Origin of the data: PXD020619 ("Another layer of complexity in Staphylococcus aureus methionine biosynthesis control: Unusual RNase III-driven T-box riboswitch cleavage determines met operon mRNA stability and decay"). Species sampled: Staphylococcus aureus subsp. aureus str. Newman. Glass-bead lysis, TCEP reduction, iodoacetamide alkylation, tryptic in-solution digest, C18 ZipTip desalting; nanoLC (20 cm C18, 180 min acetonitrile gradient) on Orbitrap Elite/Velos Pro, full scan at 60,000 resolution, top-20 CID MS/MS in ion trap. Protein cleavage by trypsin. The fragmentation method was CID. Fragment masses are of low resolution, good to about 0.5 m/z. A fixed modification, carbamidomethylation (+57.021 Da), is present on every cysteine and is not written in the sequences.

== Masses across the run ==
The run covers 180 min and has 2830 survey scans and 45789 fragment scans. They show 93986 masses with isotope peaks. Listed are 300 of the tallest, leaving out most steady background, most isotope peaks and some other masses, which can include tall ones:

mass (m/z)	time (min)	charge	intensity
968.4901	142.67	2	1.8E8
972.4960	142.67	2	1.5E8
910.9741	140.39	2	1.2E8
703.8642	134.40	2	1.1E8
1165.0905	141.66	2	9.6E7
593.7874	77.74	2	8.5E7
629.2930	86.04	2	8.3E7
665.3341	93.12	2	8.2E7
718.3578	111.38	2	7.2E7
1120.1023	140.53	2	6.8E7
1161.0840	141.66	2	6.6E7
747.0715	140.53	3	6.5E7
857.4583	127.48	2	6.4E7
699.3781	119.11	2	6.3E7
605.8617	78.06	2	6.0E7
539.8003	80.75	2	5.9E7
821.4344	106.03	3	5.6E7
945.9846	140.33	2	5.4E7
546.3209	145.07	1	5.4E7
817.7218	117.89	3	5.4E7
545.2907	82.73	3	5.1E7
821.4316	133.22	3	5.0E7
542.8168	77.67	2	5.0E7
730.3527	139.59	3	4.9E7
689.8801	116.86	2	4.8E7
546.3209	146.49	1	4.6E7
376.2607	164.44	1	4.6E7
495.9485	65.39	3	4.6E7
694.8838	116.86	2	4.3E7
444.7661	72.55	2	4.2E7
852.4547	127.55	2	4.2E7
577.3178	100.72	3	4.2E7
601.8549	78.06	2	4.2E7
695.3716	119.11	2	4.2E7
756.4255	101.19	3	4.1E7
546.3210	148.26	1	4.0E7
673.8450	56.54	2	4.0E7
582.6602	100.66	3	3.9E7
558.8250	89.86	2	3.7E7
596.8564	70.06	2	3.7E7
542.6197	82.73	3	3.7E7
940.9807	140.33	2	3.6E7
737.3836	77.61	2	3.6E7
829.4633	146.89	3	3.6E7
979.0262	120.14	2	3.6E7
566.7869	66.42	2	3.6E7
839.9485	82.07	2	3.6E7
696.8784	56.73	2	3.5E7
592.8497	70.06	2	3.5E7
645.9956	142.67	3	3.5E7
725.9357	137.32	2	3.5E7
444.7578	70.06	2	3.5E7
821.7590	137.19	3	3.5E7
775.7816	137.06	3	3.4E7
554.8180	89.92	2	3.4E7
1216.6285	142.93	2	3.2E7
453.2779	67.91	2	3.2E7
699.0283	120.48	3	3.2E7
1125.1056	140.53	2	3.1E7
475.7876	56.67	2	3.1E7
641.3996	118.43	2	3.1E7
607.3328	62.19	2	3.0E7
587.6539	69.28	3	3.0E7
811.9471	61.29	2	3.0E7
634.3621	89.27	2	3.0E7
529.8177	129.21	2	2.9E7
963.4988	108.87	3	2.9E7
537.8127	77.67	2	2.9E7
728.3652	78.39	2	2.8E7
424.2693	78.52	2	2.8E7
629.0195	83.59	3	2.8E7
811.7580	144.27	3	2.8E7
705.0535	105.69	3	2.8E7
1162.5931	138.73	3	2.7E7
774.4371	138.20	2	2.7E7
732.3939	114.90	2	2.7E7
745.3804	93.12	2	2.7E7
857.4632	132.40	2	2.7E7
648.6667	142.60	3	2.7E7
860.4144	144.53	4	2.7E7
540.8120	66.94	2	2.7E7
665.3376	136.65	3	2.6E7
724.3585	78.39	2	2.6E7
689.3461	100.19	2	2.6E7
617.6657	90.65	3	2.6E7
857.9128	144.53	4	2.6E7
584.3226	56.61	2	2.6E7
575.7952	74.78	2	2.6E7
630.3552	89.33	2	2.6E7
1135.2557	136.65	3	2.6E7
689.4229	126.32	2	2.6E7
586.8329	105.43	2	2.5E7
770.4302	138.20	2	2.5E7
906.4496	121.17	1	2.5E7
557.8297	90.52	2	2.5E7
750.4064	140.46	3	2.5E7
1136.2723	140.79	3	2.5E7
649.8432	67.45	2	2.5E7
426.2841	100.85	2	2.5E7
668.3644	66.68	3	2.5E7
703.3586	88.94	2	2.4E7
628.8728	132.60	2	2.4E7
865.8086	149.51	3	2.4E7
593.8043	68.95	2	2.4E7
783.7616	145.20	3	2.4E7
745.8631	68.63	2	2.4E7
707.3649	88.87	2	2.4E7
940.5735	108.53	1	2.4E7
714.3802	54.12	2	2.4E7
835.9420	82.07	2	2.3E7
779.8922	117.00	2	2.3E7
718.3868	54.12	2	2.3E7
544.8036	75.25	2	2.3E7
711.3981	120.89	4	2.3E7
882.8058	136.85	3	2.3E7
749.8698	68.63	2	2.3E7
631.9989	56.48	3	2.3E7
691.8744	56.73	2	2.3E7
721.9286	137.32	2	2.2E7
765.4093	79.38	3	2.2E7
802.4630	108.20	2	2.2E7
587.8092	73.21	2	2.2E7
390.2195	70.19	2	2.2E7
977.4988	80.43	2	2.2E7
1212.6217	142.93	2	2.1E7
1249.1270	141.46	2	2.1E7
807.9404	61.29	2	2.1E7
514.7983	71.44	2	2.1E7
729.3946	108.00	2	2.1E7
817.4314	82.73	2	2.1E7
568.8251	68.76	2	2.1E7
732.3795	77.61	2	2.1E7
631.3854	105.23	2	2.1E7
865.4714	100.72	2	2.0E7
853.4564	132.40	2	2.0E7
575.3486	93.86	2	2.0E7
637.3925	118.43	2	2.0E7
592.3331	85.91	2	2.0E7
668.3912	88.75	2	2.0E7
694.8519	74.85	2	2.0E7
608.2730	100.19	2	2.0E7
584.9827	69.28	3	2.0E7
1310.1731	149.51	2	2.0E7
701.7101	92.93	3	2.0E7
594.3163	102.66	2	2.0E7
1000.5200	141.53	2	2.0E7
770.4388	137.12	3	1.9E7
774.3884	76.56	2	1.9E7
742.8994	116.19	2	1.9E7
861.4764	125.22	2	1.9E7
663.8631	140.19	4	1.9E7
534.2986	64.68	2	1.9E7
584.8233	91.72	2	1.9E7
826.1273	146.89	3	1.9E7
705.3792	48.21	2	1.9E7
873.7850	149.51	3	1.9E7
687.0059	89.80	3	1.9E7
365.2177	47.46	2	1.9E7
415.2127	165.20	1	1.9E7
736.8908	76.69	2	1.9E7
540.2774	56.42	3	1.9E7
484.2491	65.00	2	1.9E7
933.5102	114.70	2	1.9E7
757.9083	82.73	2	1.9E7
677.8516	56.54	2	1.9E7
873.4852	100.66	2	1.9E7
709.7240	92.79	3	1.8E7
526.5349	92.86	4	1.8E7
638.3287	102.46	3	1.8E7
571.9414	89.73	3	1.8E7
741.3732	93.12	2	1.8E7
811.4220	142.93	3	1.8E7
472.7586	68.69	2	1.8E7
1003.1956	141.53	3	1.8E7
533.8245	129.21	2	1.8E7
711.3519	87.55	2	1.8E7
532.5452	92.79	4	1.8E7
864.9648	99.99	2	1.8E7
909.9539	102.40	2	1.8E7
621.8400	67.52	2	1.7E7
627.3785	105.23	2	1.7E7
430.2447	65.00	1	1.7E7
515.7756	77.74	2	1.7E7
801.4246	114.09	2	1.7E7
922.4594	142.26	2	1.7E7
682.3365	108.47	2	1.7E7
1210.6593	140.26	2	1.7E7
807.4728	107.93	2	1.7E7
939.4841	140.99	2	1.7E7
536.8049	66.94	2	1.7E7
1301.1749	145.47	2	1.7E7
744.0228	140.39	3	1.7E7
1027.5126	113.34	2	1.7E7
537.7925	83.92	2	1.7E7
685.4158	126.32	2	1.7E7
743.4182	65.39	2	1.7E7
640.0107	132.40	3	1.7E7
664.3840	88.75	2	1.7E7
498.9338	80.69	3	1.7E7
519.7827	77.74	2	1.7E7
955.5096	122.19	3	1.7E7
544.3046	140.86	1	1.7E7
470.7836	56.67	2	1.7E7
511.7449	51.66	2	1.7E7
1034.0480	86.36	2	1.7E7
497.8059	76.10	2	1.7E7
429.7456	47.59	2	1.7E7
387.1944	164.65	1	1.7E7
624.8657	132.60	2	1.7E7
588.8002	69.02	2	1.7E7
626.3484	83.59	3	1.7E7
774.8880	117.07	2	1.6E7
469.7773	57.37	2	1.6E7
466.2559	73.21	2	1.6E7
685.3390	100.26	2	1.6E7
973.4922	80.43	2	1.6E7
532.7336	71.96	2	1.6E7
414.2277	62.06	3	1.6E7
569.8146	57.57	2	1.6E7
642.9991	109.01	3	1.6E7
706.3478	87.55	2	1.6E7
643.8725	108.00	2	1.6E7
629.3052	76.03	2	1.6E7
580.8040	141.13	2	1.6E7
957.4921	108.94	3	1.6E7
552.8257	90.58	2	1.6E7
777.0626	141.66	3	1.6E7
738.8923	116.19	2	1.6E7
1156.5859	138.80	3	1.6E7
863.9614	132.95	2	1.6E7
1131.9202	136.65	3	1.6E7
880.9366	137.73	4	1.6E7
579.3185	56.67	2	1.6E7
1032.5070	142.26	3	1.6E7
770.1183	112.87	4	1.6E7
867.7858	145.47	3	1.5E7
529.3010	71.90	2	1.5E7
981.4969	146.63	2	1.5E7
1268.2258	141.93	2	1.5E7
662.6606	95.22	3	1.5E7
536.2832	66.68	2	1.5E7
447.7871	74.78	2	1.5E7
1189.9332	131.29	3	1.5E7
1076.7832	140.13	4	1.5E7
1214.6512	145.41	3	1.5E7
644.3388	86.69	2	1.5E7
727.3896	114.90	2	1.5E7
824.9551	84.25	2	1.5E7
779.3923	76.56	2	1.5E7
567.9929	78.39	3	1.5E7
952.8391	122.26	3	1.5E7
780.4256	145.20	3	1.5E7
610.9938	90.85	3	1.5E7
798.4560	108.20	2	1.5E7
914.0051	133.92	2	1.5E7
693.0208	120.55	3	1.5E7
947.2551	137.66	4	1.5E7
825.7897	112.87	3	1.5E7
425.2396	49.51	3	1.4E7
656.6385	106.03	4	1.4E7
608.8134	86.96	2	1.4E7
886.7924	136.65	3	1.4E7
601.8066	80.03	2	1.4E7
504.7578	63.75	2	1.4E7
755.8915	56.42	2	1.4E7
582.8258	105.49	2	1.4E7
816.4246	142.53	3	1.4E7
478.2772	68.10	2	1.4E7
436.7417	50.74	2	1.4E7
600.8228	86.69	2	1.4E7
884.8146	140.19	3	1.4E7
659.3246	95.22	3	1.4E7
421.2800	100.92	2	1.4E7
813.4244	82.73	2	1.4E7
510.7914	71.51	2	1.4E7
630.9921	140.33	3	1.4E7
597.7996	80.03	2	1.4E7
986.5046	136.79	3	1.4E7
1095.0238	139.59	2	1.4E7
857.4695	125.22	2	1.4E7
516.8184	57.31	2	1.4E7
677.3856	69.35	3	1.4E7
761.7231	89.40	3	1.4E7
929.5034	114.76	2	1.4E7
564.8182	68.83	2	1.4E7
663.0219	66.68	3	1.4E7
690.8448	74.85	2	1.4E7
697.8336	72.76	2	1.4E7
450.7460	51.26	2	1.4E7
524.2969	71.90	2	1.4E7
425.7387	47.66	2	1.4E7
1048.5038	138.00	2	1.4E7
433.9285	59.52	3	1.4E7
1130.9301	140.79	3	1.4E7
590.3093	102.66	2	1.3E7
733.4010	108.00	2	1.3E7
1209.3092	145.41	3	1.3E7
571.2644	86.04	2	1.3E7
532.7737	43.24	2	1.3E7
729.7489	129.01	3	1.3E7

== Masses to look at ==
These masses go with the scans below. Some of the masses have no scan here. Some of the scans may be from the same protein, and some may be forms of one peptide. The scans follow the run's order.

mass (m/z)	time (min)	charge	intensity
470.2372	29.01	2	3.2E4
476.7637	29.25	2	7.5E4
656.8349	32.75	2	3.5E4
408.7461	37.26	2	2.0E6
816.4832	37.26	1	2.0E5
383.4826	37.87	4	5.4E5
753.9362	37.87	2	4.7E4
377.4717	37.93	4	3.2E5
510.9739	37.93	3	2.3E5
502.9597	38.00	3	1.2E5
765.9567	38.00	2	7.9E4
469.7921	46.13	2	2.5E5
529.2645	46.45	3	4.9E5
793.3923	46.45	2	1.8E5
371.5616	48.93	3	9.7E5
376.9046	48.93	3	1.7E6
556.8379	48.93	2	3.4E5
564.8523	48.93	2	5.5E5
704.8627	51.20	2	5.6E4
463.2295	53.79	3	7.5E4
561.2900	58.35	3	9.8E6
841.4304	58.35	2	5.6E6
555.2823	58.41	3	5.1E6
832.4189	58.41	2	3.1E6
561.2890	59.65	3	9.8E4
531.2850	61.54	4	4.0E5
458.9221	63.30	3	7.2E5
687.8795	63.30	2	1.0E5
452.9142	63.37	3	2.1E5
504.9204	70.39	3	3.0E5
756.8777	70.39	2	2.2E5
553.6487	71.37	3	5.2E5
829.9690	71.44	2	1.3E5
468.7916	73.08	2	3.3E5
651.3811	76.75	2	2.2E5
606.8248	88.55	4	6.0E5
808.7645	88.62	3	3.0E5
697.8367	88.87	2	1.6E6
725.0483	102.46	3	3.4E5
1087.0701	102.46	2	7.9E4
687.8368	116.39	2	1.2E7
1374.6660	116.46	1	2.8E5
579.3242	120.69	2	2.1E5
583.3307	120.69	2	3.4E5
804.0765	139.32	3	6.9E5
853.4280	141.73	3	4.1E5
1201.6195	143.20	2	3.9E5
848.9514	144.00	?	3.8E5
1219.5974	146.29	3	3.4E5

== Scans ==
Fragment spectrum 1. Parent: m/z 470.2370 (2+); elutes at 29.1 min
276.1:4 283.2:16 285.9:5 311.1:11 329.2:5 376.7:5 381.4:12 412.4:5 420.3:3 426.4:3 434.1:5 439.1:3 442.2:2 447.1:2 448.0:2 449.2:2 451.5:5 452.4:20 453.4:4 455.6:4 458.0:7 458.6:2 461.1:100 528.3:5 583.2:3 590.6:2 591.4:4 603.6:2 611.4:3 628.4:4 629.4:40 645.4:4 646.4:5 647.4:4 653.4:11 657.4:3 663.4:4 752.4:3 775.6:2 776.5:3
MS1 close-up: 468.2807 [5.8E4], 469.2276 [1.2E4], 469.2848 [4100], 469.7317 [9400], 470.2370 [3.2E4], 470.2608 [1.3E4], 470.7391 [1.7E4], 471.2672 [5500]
Assignment: YFTGTQSK[Label:13C(6)15N(2)], probability 35%
Source protein: Glutamate synthase, large subunit (gltB, A0A0H3KEH4), if the peptide is right
Fragment matches: y5 (528.3) | y6 (629.4) | y7 (776.5) | b2 (311.1) | y6-H2O (611.4) | a2 (283.2) | p-H2O++ (461.1)

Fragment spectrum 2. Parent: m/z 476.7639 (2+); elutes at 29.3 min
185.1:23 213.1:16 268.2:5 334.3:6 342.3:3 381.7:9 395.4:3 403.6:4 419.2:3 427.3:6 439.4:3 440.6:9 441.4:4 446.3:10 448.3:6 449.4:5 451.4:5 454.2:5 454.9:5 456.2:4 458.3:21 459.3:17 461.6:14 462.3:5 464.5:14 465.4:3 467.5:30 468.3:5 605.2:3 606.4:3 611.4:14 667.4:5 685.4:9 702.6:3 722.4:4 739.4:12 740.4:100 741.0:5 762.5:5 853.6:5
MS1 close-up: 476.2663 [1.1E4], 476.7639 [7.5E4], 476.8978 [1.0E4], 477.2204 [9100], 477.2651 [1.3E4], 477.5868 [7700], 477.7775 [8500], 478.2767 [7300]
Assignment: VIENNDLK[Label:13C(6)15N(2)], probability 99%
Source protein: Glutamate synthase, large subunit (gltB, A0A0H3KEH4)
Fragment matches: y2 (268.2) | y5 (611.4) | y6 (740.4) | y7 (853.6) | y7++ (427.3) | b2 (213.1) | b3 (342.3) | b4 (456.2) | b6 (685.4) | y6-H2O (722.4) | b6-H2O (667.4) | a2 (185.1)

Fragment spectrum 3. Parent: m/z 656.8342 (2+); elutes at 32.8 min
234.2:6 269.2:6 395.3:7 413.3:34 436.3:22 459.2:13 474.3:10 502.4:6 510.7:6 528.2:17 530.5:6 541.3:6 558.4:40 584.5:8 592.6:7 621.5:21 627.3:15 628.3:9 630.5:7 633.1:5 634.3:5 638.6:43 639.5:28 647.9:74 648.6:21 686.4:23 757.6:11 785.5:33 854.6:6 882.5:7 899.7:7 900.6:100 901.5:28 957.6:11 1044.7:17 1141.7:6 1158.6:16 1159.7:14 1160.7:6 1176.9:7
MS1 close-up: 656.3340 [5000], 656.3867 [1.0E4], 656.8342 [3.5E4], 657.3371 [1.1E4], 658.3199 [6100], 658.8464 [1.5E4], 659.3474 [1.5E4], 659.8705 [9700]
Assignment: R[Label:13C(6)15N(4)]YEVQVDGSNK[Label:13C(6)15N(2)], probability 99%
Source protein: Glutamate synthase, large subunit (gltB, A0A0H3KEH4)
Fragment matches: y2 (269.2) | y4 (413.3) | y5 (528.2) | y6 (627.3) | y8 (854.6) | b3 (459.2) | b4 (558.4) | b5 (686.4) | b6 (785.5) | b7 (900.6) | b8 (957.6) | b9 (1044.7) | b10 (1158.6) | y4-H2O (395.3) | b4-NH3 (541.3) | b7-H2O (882.5) | b10-NH3 (1141.7) | a4 (530.5) | p-H2O++ (647.9) | b7 M+1 (901.5) | b10 M+1 (1159.7)

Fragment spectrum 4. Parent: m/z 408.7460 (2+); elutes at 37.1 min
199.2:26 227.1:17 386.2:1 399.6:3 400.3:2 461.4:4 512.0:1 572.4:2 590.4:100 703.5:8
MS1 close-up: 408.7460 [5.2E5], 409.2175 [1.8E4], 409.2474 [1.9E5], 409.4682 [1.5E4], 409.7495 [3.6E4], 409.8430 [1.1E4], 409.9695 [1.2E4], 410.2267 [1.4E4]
Assignment: LIENSIK, probability 98%
Source protein: Large ribosomal subunit protein uL13 (rplM, A6QJ60)
Fragment matches: y4 (461.4) | y5 (590.4) | y6 (703.5) | b2 (227.1) | y5-H2O (572.4) | a2 (199.2) | p-H2O++ (399.6)

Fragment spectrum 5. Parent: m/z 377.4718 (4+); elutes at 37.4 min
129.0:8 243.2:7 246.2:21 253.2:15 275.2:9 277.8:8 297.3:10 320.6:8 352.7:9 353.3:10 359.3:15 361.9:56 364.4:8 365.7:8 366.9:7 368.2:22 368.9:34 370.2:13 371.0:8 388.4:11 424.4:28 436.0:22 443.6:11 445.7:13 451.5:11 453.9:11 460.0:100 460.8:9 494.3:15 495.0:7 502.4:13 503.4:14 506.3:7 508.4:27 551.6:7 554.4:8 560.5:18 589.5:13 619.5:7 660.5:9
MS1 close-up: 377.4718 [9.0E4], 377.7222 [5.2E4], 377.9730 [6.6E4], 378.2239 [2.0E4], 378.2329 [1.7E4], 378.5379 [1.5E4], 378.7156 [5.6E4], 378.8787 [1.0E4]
Assignment: HEKLELPASNIKK, probability 99%
Source protein: Small ribosomal subunit protein uS8 (rpsH, A6QJ78)
Fragment matches: y2 (275.2) | y3 (388.4) | y4 (502.4) | y5 (589.5) | y6 (660.5) | y8++ (436.0) | b4 (508.4) | b7++ (424.4) | b8++ (460.0) | b9++ (503.4) | b10++ (560.5) | b5-H2O (619.5) | b9-H2O++ (494.3)

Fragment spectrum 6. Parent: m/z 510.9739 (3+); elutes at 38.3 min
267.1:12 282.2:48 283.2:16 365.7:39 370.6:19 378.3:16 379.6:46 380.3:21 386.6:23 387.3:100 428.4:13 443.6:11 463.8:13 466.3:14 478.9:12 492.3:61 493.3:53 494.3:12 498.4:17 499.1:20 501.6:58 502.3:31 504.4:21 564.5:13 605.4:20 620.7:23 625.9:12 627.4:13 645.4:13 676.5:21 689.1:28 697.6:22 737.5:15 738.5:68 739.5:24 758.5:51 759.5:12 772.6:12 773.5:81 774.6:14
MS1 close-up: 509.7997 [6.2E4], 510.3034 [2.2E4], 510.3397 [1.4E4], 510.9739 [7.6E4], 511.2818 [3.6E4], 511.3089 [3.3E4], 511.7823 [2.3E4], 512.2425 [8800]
Assignment: HEK[Label:13C(6)15N(2)]LELPASNIK[Label:13C(6)15N(2)]K[Label:13C(6)15N(2)], probability 99%
Source protein: Small ribosomal subunit protein uS8 (rpsH, A6QJ78)
Fragment matches: y5 (605.4) | y6 (676.5) | y7 (773.5) | y7++ (387.3) | y12++ (697.6) | b2 (267.1) | b5 (645.4) | b6 (758.5) | b6++ (379.6) | b7++ (428.4) | b8++ (463.8) | b10++ (564.5) | b11++ (620.7) | b5-H2O (627.4) | b4-H2O or b9-H2O++ (498.4) | b6 M+1 (759.5) | y7 M+1 (774.6)

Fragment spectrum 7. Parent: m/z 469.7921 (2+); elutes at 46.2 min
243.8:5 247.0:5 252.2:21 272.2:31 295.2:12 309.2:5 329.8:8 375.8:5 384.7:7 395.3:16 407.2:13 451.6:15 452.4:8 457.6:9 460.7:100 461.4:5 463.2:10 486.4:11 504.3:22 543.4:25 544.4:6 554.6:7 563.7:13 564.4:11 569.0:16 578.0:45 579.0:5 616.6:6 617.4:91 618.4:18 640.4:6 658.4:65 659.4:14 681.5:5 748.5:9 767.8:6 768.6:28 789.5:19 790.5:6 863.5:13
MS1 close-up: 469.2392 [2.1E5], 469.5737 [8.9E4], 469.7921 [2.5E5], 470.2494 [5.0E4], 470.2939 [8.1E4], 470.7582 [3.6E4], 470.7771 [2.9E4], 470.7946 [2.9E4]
Assignment: no peptide assigned

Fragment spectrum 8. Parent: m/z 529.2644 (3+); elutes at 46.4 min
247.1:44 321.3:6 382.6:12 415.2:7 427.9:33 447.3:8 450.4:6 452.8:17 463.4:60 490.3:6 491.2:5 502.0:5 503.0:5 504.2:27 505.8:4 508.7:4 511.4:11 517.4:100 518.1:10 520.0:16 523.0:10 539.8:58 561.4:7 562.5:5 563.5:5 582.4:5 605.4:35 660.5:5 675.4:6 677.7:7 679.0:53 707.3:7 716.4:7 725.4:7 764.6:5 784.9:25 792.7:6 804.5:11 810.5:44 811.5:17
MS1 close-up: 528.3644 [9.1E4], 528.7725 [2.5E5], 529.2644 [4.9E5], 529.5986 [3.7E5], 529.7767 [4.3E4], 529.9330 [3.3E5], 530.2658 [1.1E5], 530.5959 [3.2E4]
Assignment: QTFMANESNIER[Label:13C(6)15N(4)]K[Label:13C(6)15N(2)], probability 99%
Source protein: Large ribosomal subunit protein uL13 (rplM, A6QJ60)
Fragment matches: y2 (321.3) | y3 (450.4) | y6 (764.6) | y6++ (382.6) | y8++ (504.2) | y9++ (539.8) | y10++ (605.4) | y11++ (679.0) | b12++ (716.4) | b4-H2O (490.3)

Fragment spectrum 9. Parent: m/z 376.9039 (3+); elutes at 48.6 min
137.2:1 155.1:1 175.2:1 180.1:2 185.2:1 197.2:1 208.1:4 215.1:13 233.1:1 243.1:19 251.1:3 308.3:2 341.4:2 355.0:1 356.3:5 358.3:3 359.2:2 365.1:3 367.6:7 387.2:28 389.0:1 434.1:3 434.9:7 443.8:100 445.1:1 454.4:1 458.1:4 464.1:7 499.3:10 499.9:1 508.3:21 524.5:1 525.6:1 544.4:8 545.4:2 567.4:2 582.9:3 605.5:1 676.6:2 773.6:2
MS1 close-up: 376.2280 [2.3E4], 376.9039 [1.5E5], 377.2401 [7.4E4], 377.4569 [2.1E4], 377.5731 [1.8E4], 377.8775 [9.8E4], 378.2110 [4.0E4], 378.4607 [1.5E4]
Assignment: LELPASNIK[Label:13C(6)15N(2)]K[Label:13C(6)15N(2)], probability 99%
Source protein: Small ribosomal subunit protein uS8 (rpsH, A6QJ78)
Fragment matches: y8++ (443.8) | y9++ (508.3) | b2 (243.1) | b3 (356.3) | y8-H2O++ (434.9) | y9-H2O++ (499.3) | a2 (215.1) | y7++ or y3-NH3 (387.2)

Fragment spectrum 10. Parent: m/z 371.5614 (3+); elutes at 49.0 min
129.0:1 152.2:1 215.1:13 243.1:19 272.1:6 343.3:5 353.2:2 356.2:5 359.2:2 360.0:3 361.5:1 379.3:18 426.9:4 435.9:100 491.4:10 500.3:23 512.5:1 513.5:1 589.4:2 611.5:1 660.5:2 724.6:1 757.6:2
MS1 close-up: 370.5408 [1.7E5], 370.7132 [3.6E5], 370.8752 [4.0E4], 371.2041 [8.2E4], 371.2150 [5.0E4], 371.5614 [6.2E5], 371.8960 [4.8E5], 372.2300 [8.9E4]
Against scan 9, the neutral mass is about 16.03 Da lighter. Recurring here: that scan's b2 and b3. Shifted by that mass, divided by the ion's charge: that scan's y8++ to 435.9, y9++ to 500.3.
Assignment: LELPASNIKK, probability 99%
Source protein: Small ribosomal subunit protein uS8 (rpsH, A6QJ78)
Fragment matches: y5 (589.4) | y6 (660.5) | y7++ (379.3) | y8++ (435.9) | y9++ (500.3) | b2 (243.1) | b3 (356.2) | b6 (611.5) | y8-H2O++ (426.9) | y9-H2O++ (491.4) | a2 or y6-H2O+++ (215.1)

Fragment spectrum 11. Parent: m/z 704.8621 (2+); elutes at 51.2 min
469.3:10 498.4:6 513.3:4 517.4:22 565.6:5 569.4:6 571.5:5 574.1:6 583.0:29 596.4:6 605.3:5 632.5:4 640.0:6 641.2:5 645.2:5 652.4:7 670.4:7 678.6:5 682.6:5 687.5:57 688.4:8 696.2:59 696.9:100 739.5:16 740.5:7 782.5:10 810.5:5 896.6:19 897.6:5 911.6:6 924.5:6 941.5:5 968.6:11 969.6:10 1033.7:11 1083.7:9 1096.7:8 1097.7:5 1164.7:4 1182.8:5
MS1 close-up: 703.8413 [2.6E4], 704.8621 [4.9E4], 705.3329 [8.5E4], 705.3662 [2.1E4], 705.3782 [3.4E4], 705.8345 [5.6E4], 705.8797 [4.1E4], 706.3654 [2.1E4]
Assignment: MLMHNGEINTIK[Label:13C(6)15N(2)], probability 99%
Source protein: Glutamate synthase, large subunit (gltB, A0A0H3KEH4)
Fragment matches: y5 (596.4) | y7 (782.5) | y8 (896.6) | y9 (1033.7) | y9++ (517.4) | y10 (1164.7) | y10++ (583.0) | b4 (513.3) | p-H2O++ (696.2) | y8 M+1 (897.6)

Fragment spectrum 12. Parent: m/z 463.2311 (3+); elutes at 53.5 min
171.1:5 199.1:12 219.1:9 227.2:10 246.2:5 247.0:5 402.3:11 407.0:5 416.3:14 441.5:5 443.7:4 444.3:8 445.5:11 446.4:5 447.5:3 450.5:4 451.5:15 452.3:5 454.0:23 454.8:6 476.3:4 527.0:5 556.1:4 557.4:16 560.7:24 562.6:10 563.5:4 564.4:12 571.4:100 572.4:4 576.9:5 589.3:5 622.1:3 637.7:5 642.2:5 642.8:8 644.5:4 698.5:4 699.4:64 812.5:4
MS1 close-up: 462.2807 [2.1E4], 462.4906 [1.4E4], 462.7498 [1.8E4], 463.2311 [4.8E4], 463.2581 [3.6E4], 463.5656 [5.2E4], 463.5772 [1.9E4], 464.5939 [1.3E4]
Assignment: unassigned

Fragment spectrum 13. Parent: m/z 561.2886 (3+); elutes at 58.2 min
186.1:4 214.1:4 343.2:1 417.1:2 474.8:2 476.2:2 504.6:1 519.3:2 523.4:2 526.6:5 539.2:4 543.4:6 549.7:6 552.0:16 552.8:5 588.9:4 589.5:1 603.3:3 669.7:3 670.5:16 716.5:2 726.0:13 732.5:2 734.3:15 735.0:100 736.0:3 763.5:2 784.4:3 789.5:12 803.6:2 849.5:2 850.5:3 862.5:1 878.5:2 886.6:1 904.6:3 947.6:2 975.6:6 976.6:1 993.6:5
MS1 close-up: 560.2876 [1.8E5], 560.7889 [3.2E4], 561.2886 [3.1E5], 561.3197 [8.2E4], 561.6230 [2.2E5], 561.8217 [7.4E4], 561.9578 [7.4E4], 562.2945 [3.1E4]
Assignment: NVEYVEDDK[Label:13C(6)15N(2)]QGVLR[Label:13C(6)15N(4)], probability 99%
Source protein: Small ribosomal subunit protein uS8 (rpsH, A6QJ78)
Fragment matches: y9++ (539.2) | y10++ (588.9) | y11++ (670.5) | y12++ (735.0) | y13++ (784.4) | b2 (214.1) | b6 (734.3) | y12-H2O++ (726.0) | a2 (186.1)

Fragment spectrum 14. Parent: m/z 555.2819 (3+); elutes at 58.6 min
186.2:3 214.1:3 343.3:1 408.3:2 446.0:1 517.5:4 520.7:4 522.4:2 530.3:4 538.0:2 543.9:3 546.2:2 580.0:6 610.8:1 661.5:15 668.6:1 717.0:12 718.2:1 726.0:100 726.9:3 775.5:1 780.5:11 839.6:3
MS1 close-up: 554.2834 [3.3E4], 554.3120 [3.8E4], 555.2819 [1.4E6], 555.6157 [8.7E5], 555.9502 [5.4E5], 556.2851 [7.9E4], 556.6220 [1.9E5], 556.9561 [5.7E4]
Relative to scan 13, the neutral mass is about 18.02 Da lighter. The peaks in common include scan 13's b2. Shifted by that mass, divided by the ion's charge: scan 13's y9++ to 530.3, y10++ to 580.0, y11++ to 661.5, y12++ to 726.0.
Assignment: NVEYVEDDKQGVLR, probability 99%
Source protein: Small ribosomal subunit protein uS8 (rpsH, A6QJ78)
Fragment matches: y9++ (530.3) | y10++ (580.0) | y11++ (661.5) | y12++ (726.0) | y13+++ (517.5) | b2 (214.1) | y12-H2O++ (717.0) | a2 (186.2)

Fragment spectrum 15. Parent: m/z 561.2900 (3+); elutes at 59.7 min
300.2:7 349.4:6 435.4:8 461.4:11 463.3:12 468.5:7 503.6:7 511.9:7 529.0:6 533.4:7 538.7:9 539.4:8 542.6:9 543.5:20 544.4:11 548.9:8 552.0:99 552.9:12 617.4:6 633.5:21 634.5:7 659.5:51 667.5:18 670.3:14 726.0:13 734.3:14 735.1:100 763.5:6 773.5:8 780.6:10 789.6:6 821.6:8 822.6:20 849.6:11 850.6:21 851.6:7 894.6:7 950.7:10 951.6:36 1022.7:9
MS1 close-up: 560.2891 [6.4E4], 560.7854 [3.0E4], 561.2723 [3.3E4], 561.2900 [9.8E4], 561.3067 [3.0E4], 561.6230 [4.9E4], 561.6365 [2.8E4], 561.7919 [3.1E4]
Assignment: NVEYVEDDK[Label:13C(6)15N(2)]QGVLR[Label:13C(6)15N(4)], probability 25%
Source protein: Small ribosomal subunit protein uS8 (rpsH, A6QJ78), if the peptide is right
Fragment matches: y9++ (539.4) | y11++ (670.3) | y12++ (735.1) | b6 (734.3) | b7 (849.6) | y12-H2O++ (726.0)

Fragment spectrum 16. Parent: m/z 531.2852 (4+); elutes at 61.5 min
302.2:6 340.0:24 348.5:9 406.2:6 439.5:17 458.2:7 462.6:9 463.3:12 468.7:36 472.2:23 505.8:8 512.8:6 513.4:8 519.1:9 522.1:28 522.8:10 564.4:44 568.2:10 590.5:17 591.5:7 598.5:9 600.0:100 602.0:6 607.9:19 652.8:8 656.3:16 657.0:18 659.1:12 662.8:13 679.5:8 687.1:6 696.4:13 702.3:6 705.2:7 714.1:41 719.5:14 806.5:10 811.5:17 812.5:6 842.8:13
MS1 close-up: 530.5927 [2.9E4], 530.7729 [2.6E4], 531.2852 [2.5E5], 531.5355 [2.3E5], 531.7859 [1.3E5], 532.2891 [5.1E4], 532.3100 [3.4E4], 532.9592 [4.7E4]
Assignment: R[Label:13C(6)15N(4)]PVLNESHLAAIDQEHFK[Label:13C(6)15N(2)], probability 50%; or R[Label:13C(6)15N(4)]PVLNESHIAAIDQEHFK[Label:13C(6)15N(2)], probability 50%
The sequence fits with Ile and with Leu.
Source protein: Glutamate synthase, large subunit (gltB, A0A0H3KEH4)
Fragment matches for the leading candidate: y2 (302.2) | y4 (568.2) | y5 (696.4) | y6 (811.5) | y6++ (406.2) | y11++ (659.1) | y12+++ (468.7) | b6 (719.5) | b7 (806.5) | b10++ (564.4) | b11++ (600.0) | b12++ (656.3) | b13++ (714.1) | b14+++ (519.1) | b15++ (842.8) | b16+++ (607.9) | b5 or y10++ (590.5) | y6 M+1 (812.5)

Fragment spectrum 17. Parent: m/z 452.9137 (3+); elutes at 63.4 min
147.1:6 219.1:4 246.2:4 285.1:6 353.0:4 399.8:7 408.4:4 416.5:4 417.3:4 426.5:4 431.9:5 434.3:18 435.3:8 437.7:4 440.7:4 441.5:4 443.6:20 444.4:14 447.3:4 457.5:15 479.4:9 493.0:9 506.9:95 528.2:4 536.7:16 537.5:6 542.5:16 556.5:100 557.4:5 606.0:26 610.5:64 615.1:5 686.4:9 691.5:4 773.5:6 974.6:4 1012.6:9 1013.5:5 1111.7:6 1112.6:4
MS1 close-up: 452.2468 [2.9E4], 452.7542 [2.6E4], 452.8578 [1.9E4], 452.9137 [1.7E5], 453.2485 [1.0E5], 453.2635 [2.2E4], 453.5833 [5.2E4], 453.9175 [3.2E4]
Assignment: HFDRIEDVVVK, probability 99%
Source protein: Glutamate synthase, large subunit (gltB, A0A0H3KEH4)
Fragment matches: y1 (147.1) | y2 (246.2) | y8++ (479.4) | y9++ (536.7) | y10++ (610.5) | b2 (285.1) | b6++ (399.8) | b7++ (457.5) | b8 (1012.6) | b8++ (506.9) | b9 (1111.7) | b10++ (606.0) | y4-H2O (426.5) | y5-NH3 (542.5) | b9++ or b4 (556.5) | b8 M+1 (1013.5) | b9 M+1 (1112.6)

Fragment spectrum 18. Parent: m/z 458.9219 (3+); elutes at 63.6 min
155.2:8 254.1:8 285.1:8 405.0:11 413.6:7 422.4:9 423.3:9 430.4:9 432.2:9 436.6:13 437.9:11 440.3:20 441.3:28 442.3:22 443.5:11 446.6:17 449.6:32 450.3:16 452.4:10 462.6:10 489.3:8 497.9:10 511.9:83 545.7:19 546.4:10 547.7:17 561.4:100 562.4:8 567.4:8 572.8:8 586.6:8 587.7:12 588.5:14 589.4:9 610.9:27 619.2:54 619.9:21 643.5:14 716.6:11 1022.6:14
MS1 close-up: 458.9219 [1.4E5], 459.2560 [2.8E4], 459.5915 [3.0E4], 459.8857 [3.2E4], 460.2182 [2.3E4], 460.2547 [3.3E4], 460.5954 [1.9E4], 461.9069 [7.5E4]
Relative to scan 17, the neutral mass is about 18.02 Da heavier. Recurring here: that scan's b2. Moved by the same mass, divided by the ion's charge: that scan's y9++ to 545.7, y10++ to 619.2.
Assignment: HFDR[Label:13C(6)15N(4)]IEDVVVK[Label:13C(6)15N(2)], probability 99%
Source protein: Glutamate synthase, large subunit (gltB, A0A0H3KEH4)
Fragment matches: y1 (155.2) | y2 (254.1) | y4 (452.4) | y5 (567.4) | y9++ (545.7) | y10++ (619.2) | y10+++ (413.6) | b2 (285.1) | b7++ (462.6) | b8 (1022.6) | b8++ (511.9) | b9++ (561.4) | b6++ or y7++ (405.0)

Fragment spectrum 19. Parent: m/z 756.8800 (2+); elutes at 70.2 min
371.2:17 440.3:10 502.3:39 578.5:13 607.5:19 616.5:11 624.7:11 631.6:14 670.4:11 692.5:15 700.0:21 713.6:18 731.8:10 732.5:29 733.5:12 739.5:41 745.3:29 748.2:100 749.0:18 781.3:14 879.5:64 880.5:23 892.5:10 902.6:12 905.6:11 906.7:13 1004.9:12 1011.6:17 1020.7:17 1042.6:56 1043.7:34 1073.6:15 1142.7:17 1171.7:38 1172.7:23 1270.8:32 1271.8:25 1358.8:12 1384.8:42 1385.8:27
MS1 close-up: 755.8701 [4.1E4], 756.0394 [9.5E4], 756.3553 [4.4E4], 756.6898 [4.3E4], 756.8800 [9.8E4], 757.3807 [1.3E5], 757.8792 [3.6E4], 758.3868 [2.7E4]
Assignment: KNVEYFTEMPVR, probability 99%
Source protein: Alkaline shock response membrane anchor protein AmaP (NWMN_2088, A0A0H3K9V4)
Fragment matches: y3 (371.2) | y4 (502.3) | y5 (631.6) | y6 (732.5) | y7 (879.5) | y7++ (440.3) | y8 (1042.6) | y9 (1171.7) | y10 (1270.8) | y11 (1384.8) | b6 (781.3) | b8 (1011.6) | b9 (1142.7) | b5-H2O (616.5) | p-H2O++ (748.2) | y6 M+1 (733.5) | y7 M+1 (880.5) | y8 M+1 (1043.7) | y9 M+1 (1172.7) | y10 M+1 (1271.8) | y11 M+1 (1385.8)

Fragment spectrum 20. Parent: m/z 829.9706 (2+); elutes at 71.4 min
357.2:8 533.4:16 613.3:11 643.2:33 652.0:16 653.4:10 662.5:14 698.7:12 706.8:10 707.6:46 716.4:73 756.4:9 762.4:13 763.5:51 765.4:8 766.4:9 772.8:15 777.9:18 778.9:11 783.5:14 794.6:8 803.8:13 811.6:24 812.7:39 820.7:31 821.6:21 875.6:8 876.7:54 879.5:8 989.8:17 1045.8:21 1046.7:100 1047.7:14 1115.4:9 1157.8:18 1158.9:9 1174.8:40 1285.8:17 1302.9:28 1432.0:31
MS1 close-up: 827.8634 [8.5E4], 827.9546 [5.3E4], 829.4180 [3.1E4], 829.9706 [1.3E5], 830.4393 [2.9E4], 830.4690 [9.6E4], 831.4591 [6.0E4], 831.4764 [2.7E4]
Assignment: NIEQQGLLTEELK[Label:13C(6)15N(2)]K[Label:13C(6)15N(2)], probability 99%
Source protein: S1 RNA binding domain protein (NWMN_1969, A0A0H3KHW5)
Fragment matches: y4 (533.4) | y5 (662.5) | y6 (763.5) | y7 (876.7) | y8 (989.8) | y9 (1046.7) | y10 (1174.8) | y11 (1302.9) | y11++ (652.0) | y12 (1432.0) | y12++ (716.4) | b3 (357.2) | b5 (613.3) | b7 (783.5) | y10-NH3 (1157.8) | y11-NH3 (1285.8) | y12-H2O++ (707.6) | b6-NH3 (653.4) | b7-H2O (765.4) | b7-NH3 (766.4) | b8-NH3 (879.5) | p-H2O++ (820.7) | y9 M+1 (1047.7) | y10-NH3 M+1 (1158.9)

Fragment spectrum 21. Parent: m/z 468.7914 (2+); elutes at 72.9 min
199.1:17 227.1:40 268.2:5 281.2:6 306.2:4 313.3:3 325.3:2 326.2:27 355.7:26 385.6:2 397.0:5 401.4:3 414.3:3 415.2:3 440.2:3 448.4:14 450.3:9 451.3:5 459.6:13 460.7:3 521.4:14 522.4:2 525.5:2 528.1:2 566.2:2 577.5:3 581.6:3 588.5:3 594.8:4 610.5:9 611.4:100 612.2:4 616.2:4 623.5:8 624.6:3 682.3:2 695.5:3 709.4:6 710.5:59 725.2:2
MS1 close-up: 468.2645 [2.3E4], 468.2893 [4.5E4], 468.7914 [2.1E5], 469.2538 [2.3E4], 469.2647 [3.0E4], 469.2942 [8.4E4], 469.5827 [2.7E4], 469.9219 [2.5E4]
Assignment: LIVPSIER[Label:13C(6)15N(4)], probability 45%
Source protein: S1 RNA binding domain protein (NWMN_1969, A0A0H3KHW5), if the peptide is right
Fragment matches: y5 (611.4) | y6 (710.5) | y6++ (355.7) | b2 (227.1) | b3 (326.2) | b6 (623.5) | a2 (199.1) | p-H2O++ (459.6) | y5 M+1 (612.2) | b6 M+1 (624.6)

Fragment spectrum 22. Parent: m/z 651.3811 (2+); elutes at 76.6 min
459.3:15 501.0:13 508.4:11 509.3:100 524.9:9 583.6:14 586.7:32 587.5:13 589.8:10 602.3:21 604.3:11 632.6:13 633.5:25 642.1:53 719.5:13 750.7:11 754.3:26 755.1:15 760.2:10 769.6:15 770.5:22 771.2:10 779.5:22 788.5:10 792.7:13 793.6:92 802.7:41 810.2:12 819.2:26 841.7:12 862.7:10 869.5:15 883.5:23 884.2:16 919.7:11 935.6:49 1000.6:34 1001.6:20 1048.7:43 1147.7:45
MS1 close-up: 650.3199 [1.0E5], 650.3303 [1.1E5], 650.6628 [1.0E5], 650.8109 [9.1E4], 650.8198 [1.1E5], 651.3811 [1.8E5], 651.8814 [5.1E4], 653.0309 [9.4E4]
Assignment: R[Label:13C(6)15N(4)]VQDPLSELVK[Label:13C(6)15N(2)], probability 99%
Source protein: S1 RNA binding domain protein (NWMN_1969, A0A0H3KHW5)
Fragment matches: y7 (793.6) | b4 (509.3) | b6 (719.5) | b8 (935.6) | b9 (1048.7) | b10 (1147.7) | b7-H2O (788.5) | p-H2O++ (642.1)

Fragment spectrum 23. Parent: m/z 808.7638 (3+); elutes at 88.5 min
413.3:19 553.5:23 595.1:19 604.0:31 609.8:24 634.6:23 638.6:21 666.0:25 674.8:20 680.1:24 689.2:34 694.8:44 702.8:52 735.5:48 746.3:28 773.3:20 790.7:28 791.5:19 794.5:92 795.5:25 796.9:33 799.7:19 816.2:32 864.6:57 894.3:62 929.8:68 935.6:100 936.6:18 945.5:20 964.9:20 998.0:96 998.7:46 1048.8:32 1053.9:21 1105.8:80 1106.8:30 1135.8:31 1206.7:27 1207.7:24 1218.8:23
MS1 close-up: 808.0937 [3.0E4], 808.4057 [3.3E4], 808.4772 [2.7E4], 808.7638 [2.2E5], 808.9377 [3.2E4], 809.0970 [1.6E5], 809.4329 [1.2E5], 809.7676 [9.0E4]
Assignment: TSIQHAGVPWEIGLAETHQTLK[Label:13C(6)15N(2)], probability 99%
Source protein: Glutamate synthase, large subunit (gltB, A0A0H3KEH4)
Fragment matches: y5 (634.6) | y6 (735.5) | y7 (864.6) | y8 (935.6) | y9 (1048.8) | y10 (1105.8) | y10++ (553.5) | y11 (1218.8) | y11++ (609.8) | y12++ (674.8) | y14++ (816.2) | y16++ (894.3) | y17++ (929.8) | y18++ (998.0) | b6 (638.6) | b8 (794.5) | b11 (1206.7) | b11++ (604.0) | b13++ (689.2) | b18++ (964.9) | b21++ (1135.8) | b4-NH3 (413.3) | b11-H2O++ (595.1) | b13-H2O++ (680.1) | b8 M+1 (795.5) | y8 M+1 (936.6) | y10 M+1 (1106.8) | b11 M+1 (1207.7)

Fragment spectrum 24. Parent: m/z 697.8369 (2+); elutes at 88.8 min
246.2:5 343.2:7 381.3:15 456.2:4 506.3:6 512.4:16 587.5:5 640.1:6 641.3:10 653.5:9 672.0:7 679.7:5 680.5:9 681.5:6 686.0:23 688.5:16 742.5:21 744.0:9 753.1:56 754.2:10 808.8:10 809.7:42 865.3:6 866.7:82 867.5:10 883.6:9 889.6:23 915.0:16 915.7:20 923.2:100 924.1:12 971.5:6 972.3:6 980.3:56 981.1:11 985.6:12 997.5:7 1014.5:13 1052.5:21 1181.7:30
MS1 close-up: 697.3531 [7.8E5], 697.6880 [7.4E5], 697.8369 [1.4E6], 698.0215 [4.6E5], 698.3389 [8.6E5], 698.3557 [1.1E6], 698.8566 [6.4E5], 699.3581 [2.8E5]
Assignment: NVEYFTEMPVR[Label:13C(6)15N(4)], probability 99%
Source protein: Alkaline shock response membrane anchor protein AmaP (NWMN_2088, A0A0H3K9V4)
Fragment matches: y3 (381.3) | y4 (512.4) | y5 (641.3) | y6 (742.5) | y7 (889.6) | y8 (1052.5) | y9 (1181.7) | b3 (343.2) | b4 (506.3) | b5 (653.5) | b7 (883.6) | b8 (1014.5) | b7-H2O (865.3) | b8-NH3 (997.5)

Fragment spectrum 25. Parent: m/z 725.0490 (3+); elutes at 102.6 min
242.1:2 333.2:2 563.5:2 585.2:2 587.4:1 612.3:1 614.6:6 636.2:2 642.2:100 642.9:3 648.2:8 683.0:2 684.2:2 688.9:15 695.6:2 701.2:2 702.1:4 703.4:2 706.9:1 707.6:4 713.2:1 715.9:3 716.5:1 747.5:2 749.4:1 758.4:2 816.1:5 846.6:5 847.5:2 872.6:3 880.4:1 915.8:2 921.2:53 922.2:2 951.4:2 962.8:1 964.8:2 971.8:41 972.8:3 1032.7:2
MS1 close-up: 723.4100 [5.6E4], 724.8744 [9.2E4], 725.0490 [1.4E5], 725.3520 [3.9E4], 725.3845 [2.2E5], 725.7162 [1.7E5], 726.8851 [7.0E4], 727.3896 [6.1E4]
Assignment: ACTPIDIDQVEPVSDIVK[Label:13C(6)15N(2)]R[Label:13C(6)15N(4)], probability 90%
Source protein: Glutamate synthase, large subunit (gltB, A0A0H3KEH4)
Fragment matches: y12++ (702.1) | y14++ (816.1) | y15++ (872.6) | y16++ (921.2) | y16+++ (614.6) | y17++ (971.8) | y17-H2O+++ (642.2) | y17+++ or y5 (648.2)

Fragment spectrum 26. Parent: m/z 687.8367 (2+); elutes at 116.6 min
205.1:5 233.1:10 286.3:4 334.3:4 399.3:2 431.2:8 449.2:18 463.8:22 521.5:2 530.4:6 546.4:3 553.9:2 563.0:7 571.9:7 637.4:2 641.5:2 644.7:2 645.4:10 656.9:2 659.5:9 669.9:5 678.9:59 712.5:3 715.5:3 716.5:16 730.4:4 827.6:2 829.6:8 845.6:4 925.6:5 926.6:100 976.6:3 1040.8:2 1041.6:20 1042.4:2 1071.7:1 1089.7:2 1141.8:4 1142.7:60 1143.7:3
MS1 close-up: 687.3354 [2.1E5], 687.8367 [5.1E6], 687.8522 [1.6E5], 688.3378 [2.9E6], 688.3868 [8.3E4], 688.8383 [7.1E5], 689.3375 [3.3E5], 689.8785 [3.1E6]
Assignment: TMTDPIADMLTR[Label:13C(6)15N(4)], probability 99%
Source protein: Small ribosomal subunit protein uS8 (rpsH, A6QJ78)
Fragment matches: y2 (286.3) | y3 (399.3) | y4 (530.4) | y5 (645.4) | y6 (716.5) | y7 (829.6) | y8 (926.6) | y8++ (463.8) | y9 (1041.6) | y9++ (521.5) | y10 (1142.7) | y10++ (571.9) | y11++ (637.4) | b2 (233.1) | b3 (334.3) | b4 (449.2) | b5 (546.4) | b6 (659.5) | b7 (730.4) | b8 (845.6) | b9 (976.6) | b10 (1089.7) | y10-H2O++ (563.0) | b4-H2O (431.2) | b6-H2O (641.5) | b7-H2O (712.5) | a2 (205.1) | p-H2O++ (678.9) | y10 M+1 (1143.7)

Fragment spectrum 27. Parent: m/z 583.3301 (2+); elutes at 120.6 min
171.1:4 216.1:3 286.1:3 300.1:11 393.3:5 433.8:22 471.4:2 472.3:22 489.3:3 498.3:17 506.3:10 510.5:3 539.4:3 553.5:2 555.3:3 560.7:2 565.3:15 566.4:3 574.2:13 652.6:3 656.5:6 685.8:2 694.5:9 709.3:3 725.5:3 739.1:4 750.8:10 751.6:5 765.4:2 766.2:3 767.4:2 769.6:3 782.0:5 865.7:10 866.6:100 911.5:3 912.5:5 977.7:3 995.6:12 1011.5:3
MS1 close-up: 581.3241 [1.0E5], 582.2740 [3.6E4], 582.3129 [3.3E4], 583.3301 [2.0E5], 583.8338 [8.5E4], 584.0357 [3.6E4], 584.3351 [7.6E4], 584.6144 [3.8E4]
Assignment: GLEPLAIWMK[Label:13C(6)15N(2)], probability 99%
Source protein: S1 RNA binding domain protein (NWMN_1969, A0A0H3KHW5)
Fragment matches: y2 (286.1) | y3 (472.3) | y5 (656.5) | y6 (769.6) | y7 (866.6) | y7++ (433.8) | y8 (995.6) | y8++ (498.3) | b2 (171.1) | b3 (300.1) | b5 (510.5) | b7 (694.5) | b9 (1011.5) | y8-H2O (977.7) | p-H2O++ (574.2)

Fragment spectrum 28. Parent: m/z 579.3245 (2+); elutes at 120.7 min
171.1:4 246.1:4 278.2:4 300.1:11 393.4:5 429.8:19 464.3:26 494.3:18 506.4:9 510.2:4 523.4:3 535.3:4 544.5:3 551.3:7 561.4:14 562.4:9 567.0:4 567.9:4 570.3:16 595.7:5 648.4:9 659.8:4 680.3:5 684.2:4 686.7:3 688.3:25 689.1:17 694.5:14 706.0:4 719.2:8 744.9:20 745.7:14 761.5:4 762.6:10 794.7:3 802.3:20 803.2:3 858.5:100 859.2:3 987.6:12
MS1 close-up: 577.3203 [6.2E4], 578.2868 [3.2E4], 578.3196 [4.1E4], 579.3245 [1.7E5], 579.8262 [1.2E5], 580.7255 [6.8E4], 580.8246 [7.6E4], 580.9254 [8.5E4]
Relative to scan 27, the neutral mass is about 8.01 Da lighter. Shared peaks include that scan's b2, b3, b5 and b7. Shifted by that mass: scan 27's y2 to 278.2, y3 to 464.3, y5 to 648.4, y6 to 761.5, y7 to 858.5.
Assignment: GLEPLAIWMK, probability 99%
Source protein: S1 RNA binding domain protein (NWMN_1969, A0A0H3KHW5)
Fragment matches: y2 (278.2) | y3 (464.3) | y5 (648.4) | y6 (761.5) | y7 (858.5) | y7++ (429.8) | y8 (987.6) | y8++ (494.3) | b2 (171.1) | b3 (300.1) | b5 (510.2) | b7 (694.5) | p-H2O++ (570.3)

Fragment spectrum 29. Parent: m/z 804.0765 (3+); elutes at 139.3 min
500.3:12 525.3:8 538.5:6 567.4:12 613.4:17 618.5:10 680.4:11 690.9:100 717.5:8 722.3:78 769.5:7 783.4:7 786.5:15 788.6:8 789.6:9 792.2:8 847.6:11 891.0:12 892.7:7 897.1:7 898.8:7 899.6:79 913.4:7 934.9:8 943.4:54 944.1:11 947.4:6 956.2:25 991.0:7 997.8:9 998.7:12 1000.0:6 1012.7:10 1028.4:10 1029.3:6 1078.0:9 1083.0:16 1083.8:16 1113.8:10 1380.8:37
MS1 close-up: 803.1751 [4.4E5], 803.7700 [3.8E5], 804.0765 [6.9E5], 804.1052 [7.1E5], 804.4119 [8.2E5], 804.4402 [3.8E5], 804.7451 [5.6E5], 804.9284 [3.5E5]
Assignment: AAMLLIPEPWLYNEANDANVR[Label:13C(6)15N(4)], probability 90%
Source protein: Glutamate synthase, large subunit (gltB, A0A0H3KEH4)
Fragment matches: y7 (769.5) | y13++ (786.5) | y15++ (899.6) | y16++ (956.2) | b5 (500.3) | b6 (613.4) | b11++ (618.5) | b20++ (1113.8) | y5-NH3 (567.4) | y6-H2O (680.4) | b12-H2O (1380.8) | b12-H2O++ (690.9) | y17++ or y9 (1012.7)

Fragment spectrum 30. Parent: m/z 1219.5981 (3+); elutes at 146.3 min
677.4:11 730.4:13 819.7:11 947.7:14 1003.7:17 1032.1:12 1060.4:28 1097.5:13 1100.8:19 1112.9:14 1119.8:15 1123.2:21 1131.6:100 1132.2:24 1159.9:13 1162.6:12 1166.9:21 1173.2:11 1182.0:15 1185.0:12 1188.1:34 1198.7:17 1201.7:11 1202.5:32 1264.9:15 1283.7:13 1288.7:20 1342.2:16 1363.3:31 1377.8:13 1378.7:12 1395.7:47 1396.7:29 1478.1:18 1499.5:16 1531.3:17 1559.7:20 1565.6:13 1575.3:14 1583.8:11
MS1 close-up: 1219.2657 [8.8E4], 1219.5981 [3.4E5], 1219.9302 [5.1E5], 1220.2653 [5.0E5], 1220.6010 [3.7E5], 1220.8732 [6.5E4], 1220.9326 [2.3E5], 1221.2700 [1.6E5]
Assignment: NFGQGMSGGIAYVIPSDVEAFVENNQLDTLSFTK[Label:13C(6)15N(2)], probability 60%
Source protein: Glutamate synthase, large subunit (gltB, A0A0H3KEH4), if the peptide is right
Fragment matches: y7 (819.7) | y9 (1060.4) | y11 (1288.7) | y20++ (1131.6) | y21++ (1188.1) | b14 (1395.7) | b23++ (1185.0) | b26++ (1363.3) | b14-H2O (1377.8) | b30-H2O++ (1575.3) | b14-H2O M+1 (1378.7) | b14 M+1 (1396.7)

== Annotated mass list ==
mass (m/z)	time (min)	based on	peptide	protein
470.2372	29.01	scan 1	YFTGTQSK[Label:13C(6)15N(2)] (only a guess)	gltB, if the peptide is right
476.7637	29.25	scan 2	VIENNDLK[Label:13C(6)15N(2)]	gltB
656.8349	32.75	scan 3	R[Label:13C(6)15N(4)]YEVQVDGSNK[Label:13C(6)15N(2)]	gltB
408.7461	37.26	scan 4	LIENSIK	rplM
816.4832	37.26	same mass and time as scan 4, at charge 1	LIENSIK	rplM
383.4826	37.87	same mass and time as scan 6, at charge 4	HEK[Label:13C(6)15N(2)]LELPASNIK[Label:13C(6)15N(2)]K[Label:13C(6)15N(2)]	rpsH
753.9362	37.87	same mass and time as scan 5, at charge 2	HEKLELPASNIKK	rpsH
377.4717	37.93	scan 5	HEKLELPASNIKK	rpsH
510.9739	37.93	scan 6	HEK[Label:13C(6)15N(2)]LELPASNIK[Label:13C(6)15N(2)]K[Label:13C(6)15N(2)]	rpsH
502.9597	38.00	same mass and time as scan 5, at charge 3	HEKLELPASNIKK	rpsH
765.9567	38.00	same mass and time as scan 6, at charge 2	HEK[Label:13C(6)15N(2)]LELPASNIK[Label:13C(6)15N(2)]K[Label:13C(6)15N(2)]	rpsH
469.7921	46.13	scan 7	unknown	-
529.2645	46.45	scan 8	QTFMANESNIER[Label:13C(6)15N(4)]K[Label:13C(6)15N(2)]	rplM
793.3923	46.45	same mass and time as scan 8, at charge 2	QTFMANESNIER[Label:13C(6)15N(4)]K[Label:13C(6)15N(2)]	rplM
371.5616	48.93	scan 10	LELPASNIKK	rpsH
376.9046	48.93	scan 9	LELPASNIK[Label:13C(6)15N(2)]K[Label:13C(6)15N(2)]	rpsH
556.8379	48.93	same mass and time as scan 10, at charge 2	LELPASNIKK	rpsH
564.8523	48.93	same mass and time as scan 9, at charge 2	LELPASNIK[Label:13C(6)15N(2)]K[Label:13C(6)15N(2)]	rpsH
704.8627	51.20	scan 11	MLMHNGEINTIK[Label:13C(6)15N(2)]	gltB
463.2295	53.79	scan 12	unknown	-
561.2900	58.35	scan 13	NVEYVEDDK[Label:13C(6)15N(2)]QGVLR[Label:13C(6)15N(4)]	rpsH
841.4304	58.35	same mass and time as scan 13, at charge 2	NVEYVEDDK[Label:13C(6)15N(2)]QGVLR[Label:13C(6)15N(4)]	rpsH
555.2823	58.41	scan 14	NVEYVEDDKQGVLR	rpsH
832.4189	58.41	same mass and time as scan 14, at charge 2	NVEYVEDDKQGVLR	rpsH
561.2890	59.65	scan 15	NVEYVEDDK[Label:13C(6)15N(2)]QGVLR[Label:13C(6)15N(4)] (only a guess)	rpsH, if the peptide is right
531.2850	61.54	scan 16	R[Label:13C(6)15N(4)]PVLNESHLAAIDQEHFK[Label:13C(6)15N(2)] (I or L uncertain)	gltB
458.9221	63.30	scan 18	HFDR[Label:13C(6)15N(4)]IEDVVVK[Label:13C(6)15N(2)]	gltB
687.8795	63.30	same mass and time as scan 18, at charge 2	HFDR[Label:13C(6)15N(4)]IEDVVVK[Label:13C(6)15N(2)]	gltB
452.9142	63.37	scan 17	HFDRIEDVVVK	gltB
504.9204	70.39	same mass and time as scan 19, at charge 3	KNVEYFTEMPVR	Alkaline shock response membrane anchor protein AmaP (A0A0H3K9V4)
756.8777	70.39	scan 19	KNVEYFTEMPVR	Alkaline shock response membrane anchor protein AmaP (A0A0H3K9V4)
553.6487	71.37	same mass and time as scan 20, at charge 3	NIEQQGLLTEELK[Label:13C(6)15N(2)]K[Label:13C(6)15N(2)]	S1 RNA binding domain protein (A0A0H3KHW5)
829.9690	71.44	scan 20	NIEQQGLLTEELK[Label:13C(6)15N(2)]K[Label:13C(6)15N(2)]	S1 RNA binding domain protein (A0A0H3KHW5)
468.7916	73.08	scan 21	LIVPSIER[Label:13C(6)15N(4)] (only a guess)	S1 RNA binding domain protein (A0A0H3KHW5), if the peptide is right
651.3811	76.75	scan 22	R[Label:13C(6)15N(4)]VQDPLSELVK[Label:13C(6)15N(2)]	S1 RNA binding domain protein (A0A0H3KHW5)
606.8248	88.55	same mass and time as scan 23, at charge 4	TSIQHAGVPWEIGLAETHQTLK[Label:13C(6)15N(2)]	gltB
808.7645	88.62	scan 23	TSIQHAGVPWEIGLAETHQTLK[Label:13C(6)15N(2)]	gltB
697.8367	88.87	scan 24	NVEYFTEMPVR[Label:13C(6)15N(4)]	Alkaline shock response membrane anchor protein AmaP (A0A0H3K9V4)
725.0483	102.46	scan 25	ACTPIDIDQVEPVSDIVK[Label:13C(6)15N(2)]R[Label:13C(6)15N(4)]	gltB
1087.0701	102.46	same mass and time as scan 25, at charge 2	ACTPIDIDQVEPVSDIVK[Label:13C(6)15N(2)]R[Label:13C(6)15N(4)]	gltB
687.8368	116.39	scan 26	TMTDPIADMLTR[Label:13C(6)15N(4)]	rpsH
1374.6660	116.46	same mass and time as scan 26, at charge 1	TMTDPIADMLTR[Label:13C(6)15N(4)]	rpsH
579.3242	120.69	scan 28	GLEPLAIWMK	S1 RNA binding domain protein (A0A0H3KHW5)
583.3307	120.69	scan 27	GLEPLAIWMK[Label:13C(6)15N(2)]	S1 RNA binding domain protein (A0A0H3KHW5)
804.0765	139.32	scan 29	AAMLLIPEPWLYNEANDANVR[Label:13C(6)15N(4)]	gltB
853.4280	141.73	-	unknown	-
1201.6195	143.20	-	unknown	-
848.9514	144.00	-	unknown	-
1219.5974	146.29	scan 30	NFGQGMSGGIAYVIPSDVEAFVENNQLDTLSFTK[Label:13C(6)15N(2)] (uncertain)	gltB, if the peptide is right

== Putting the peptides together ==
- Scans 2, 3, 11, 16, 17, 18, 23, 25 and 29: 8 peptides of Glutamate synthase, large subunit (gltB, A0A0H3KEH4). These scans cover residues 239-250, 305-325, 411-418, 555-572, 831-849, 890-900, 1033-1054 and 1441-1451 of its 1499 residues. Scans 1 and 30 may belong here too.
- Scans 4 and 8: 2 peptides of Large ribosomal subunit protein uL13 (rplM, A6QJ60). These scans cover residues 3-15 and 101-107 of its 145 residues.
- Scans 5, 6, 9, 10, 13, 14 and 26: 4 peptides of Small ribosomal subunit protein uS8 (rpsH, A6QJ78). These scans cover residues 2-13, 22-34 and 48-61 of its 132 residues. Scan 15 may belong here too.
- Scans 19 and 24: 2 peptides of Alkaline shock response membrane anchor protein AmaP (NWMN_2088, A0A0H3K9V4). These scans cover residues 154-165 of its 182 residues.
- Scans 20, 22, 27 and 28: 3 peptides of S1 RNA binding domain protein (NWMN_1969, A0A0H3KHW5). These scans cover residues 75-88, 121-130 and 438-448 of its 716 residues. Scan 21 may belong here too.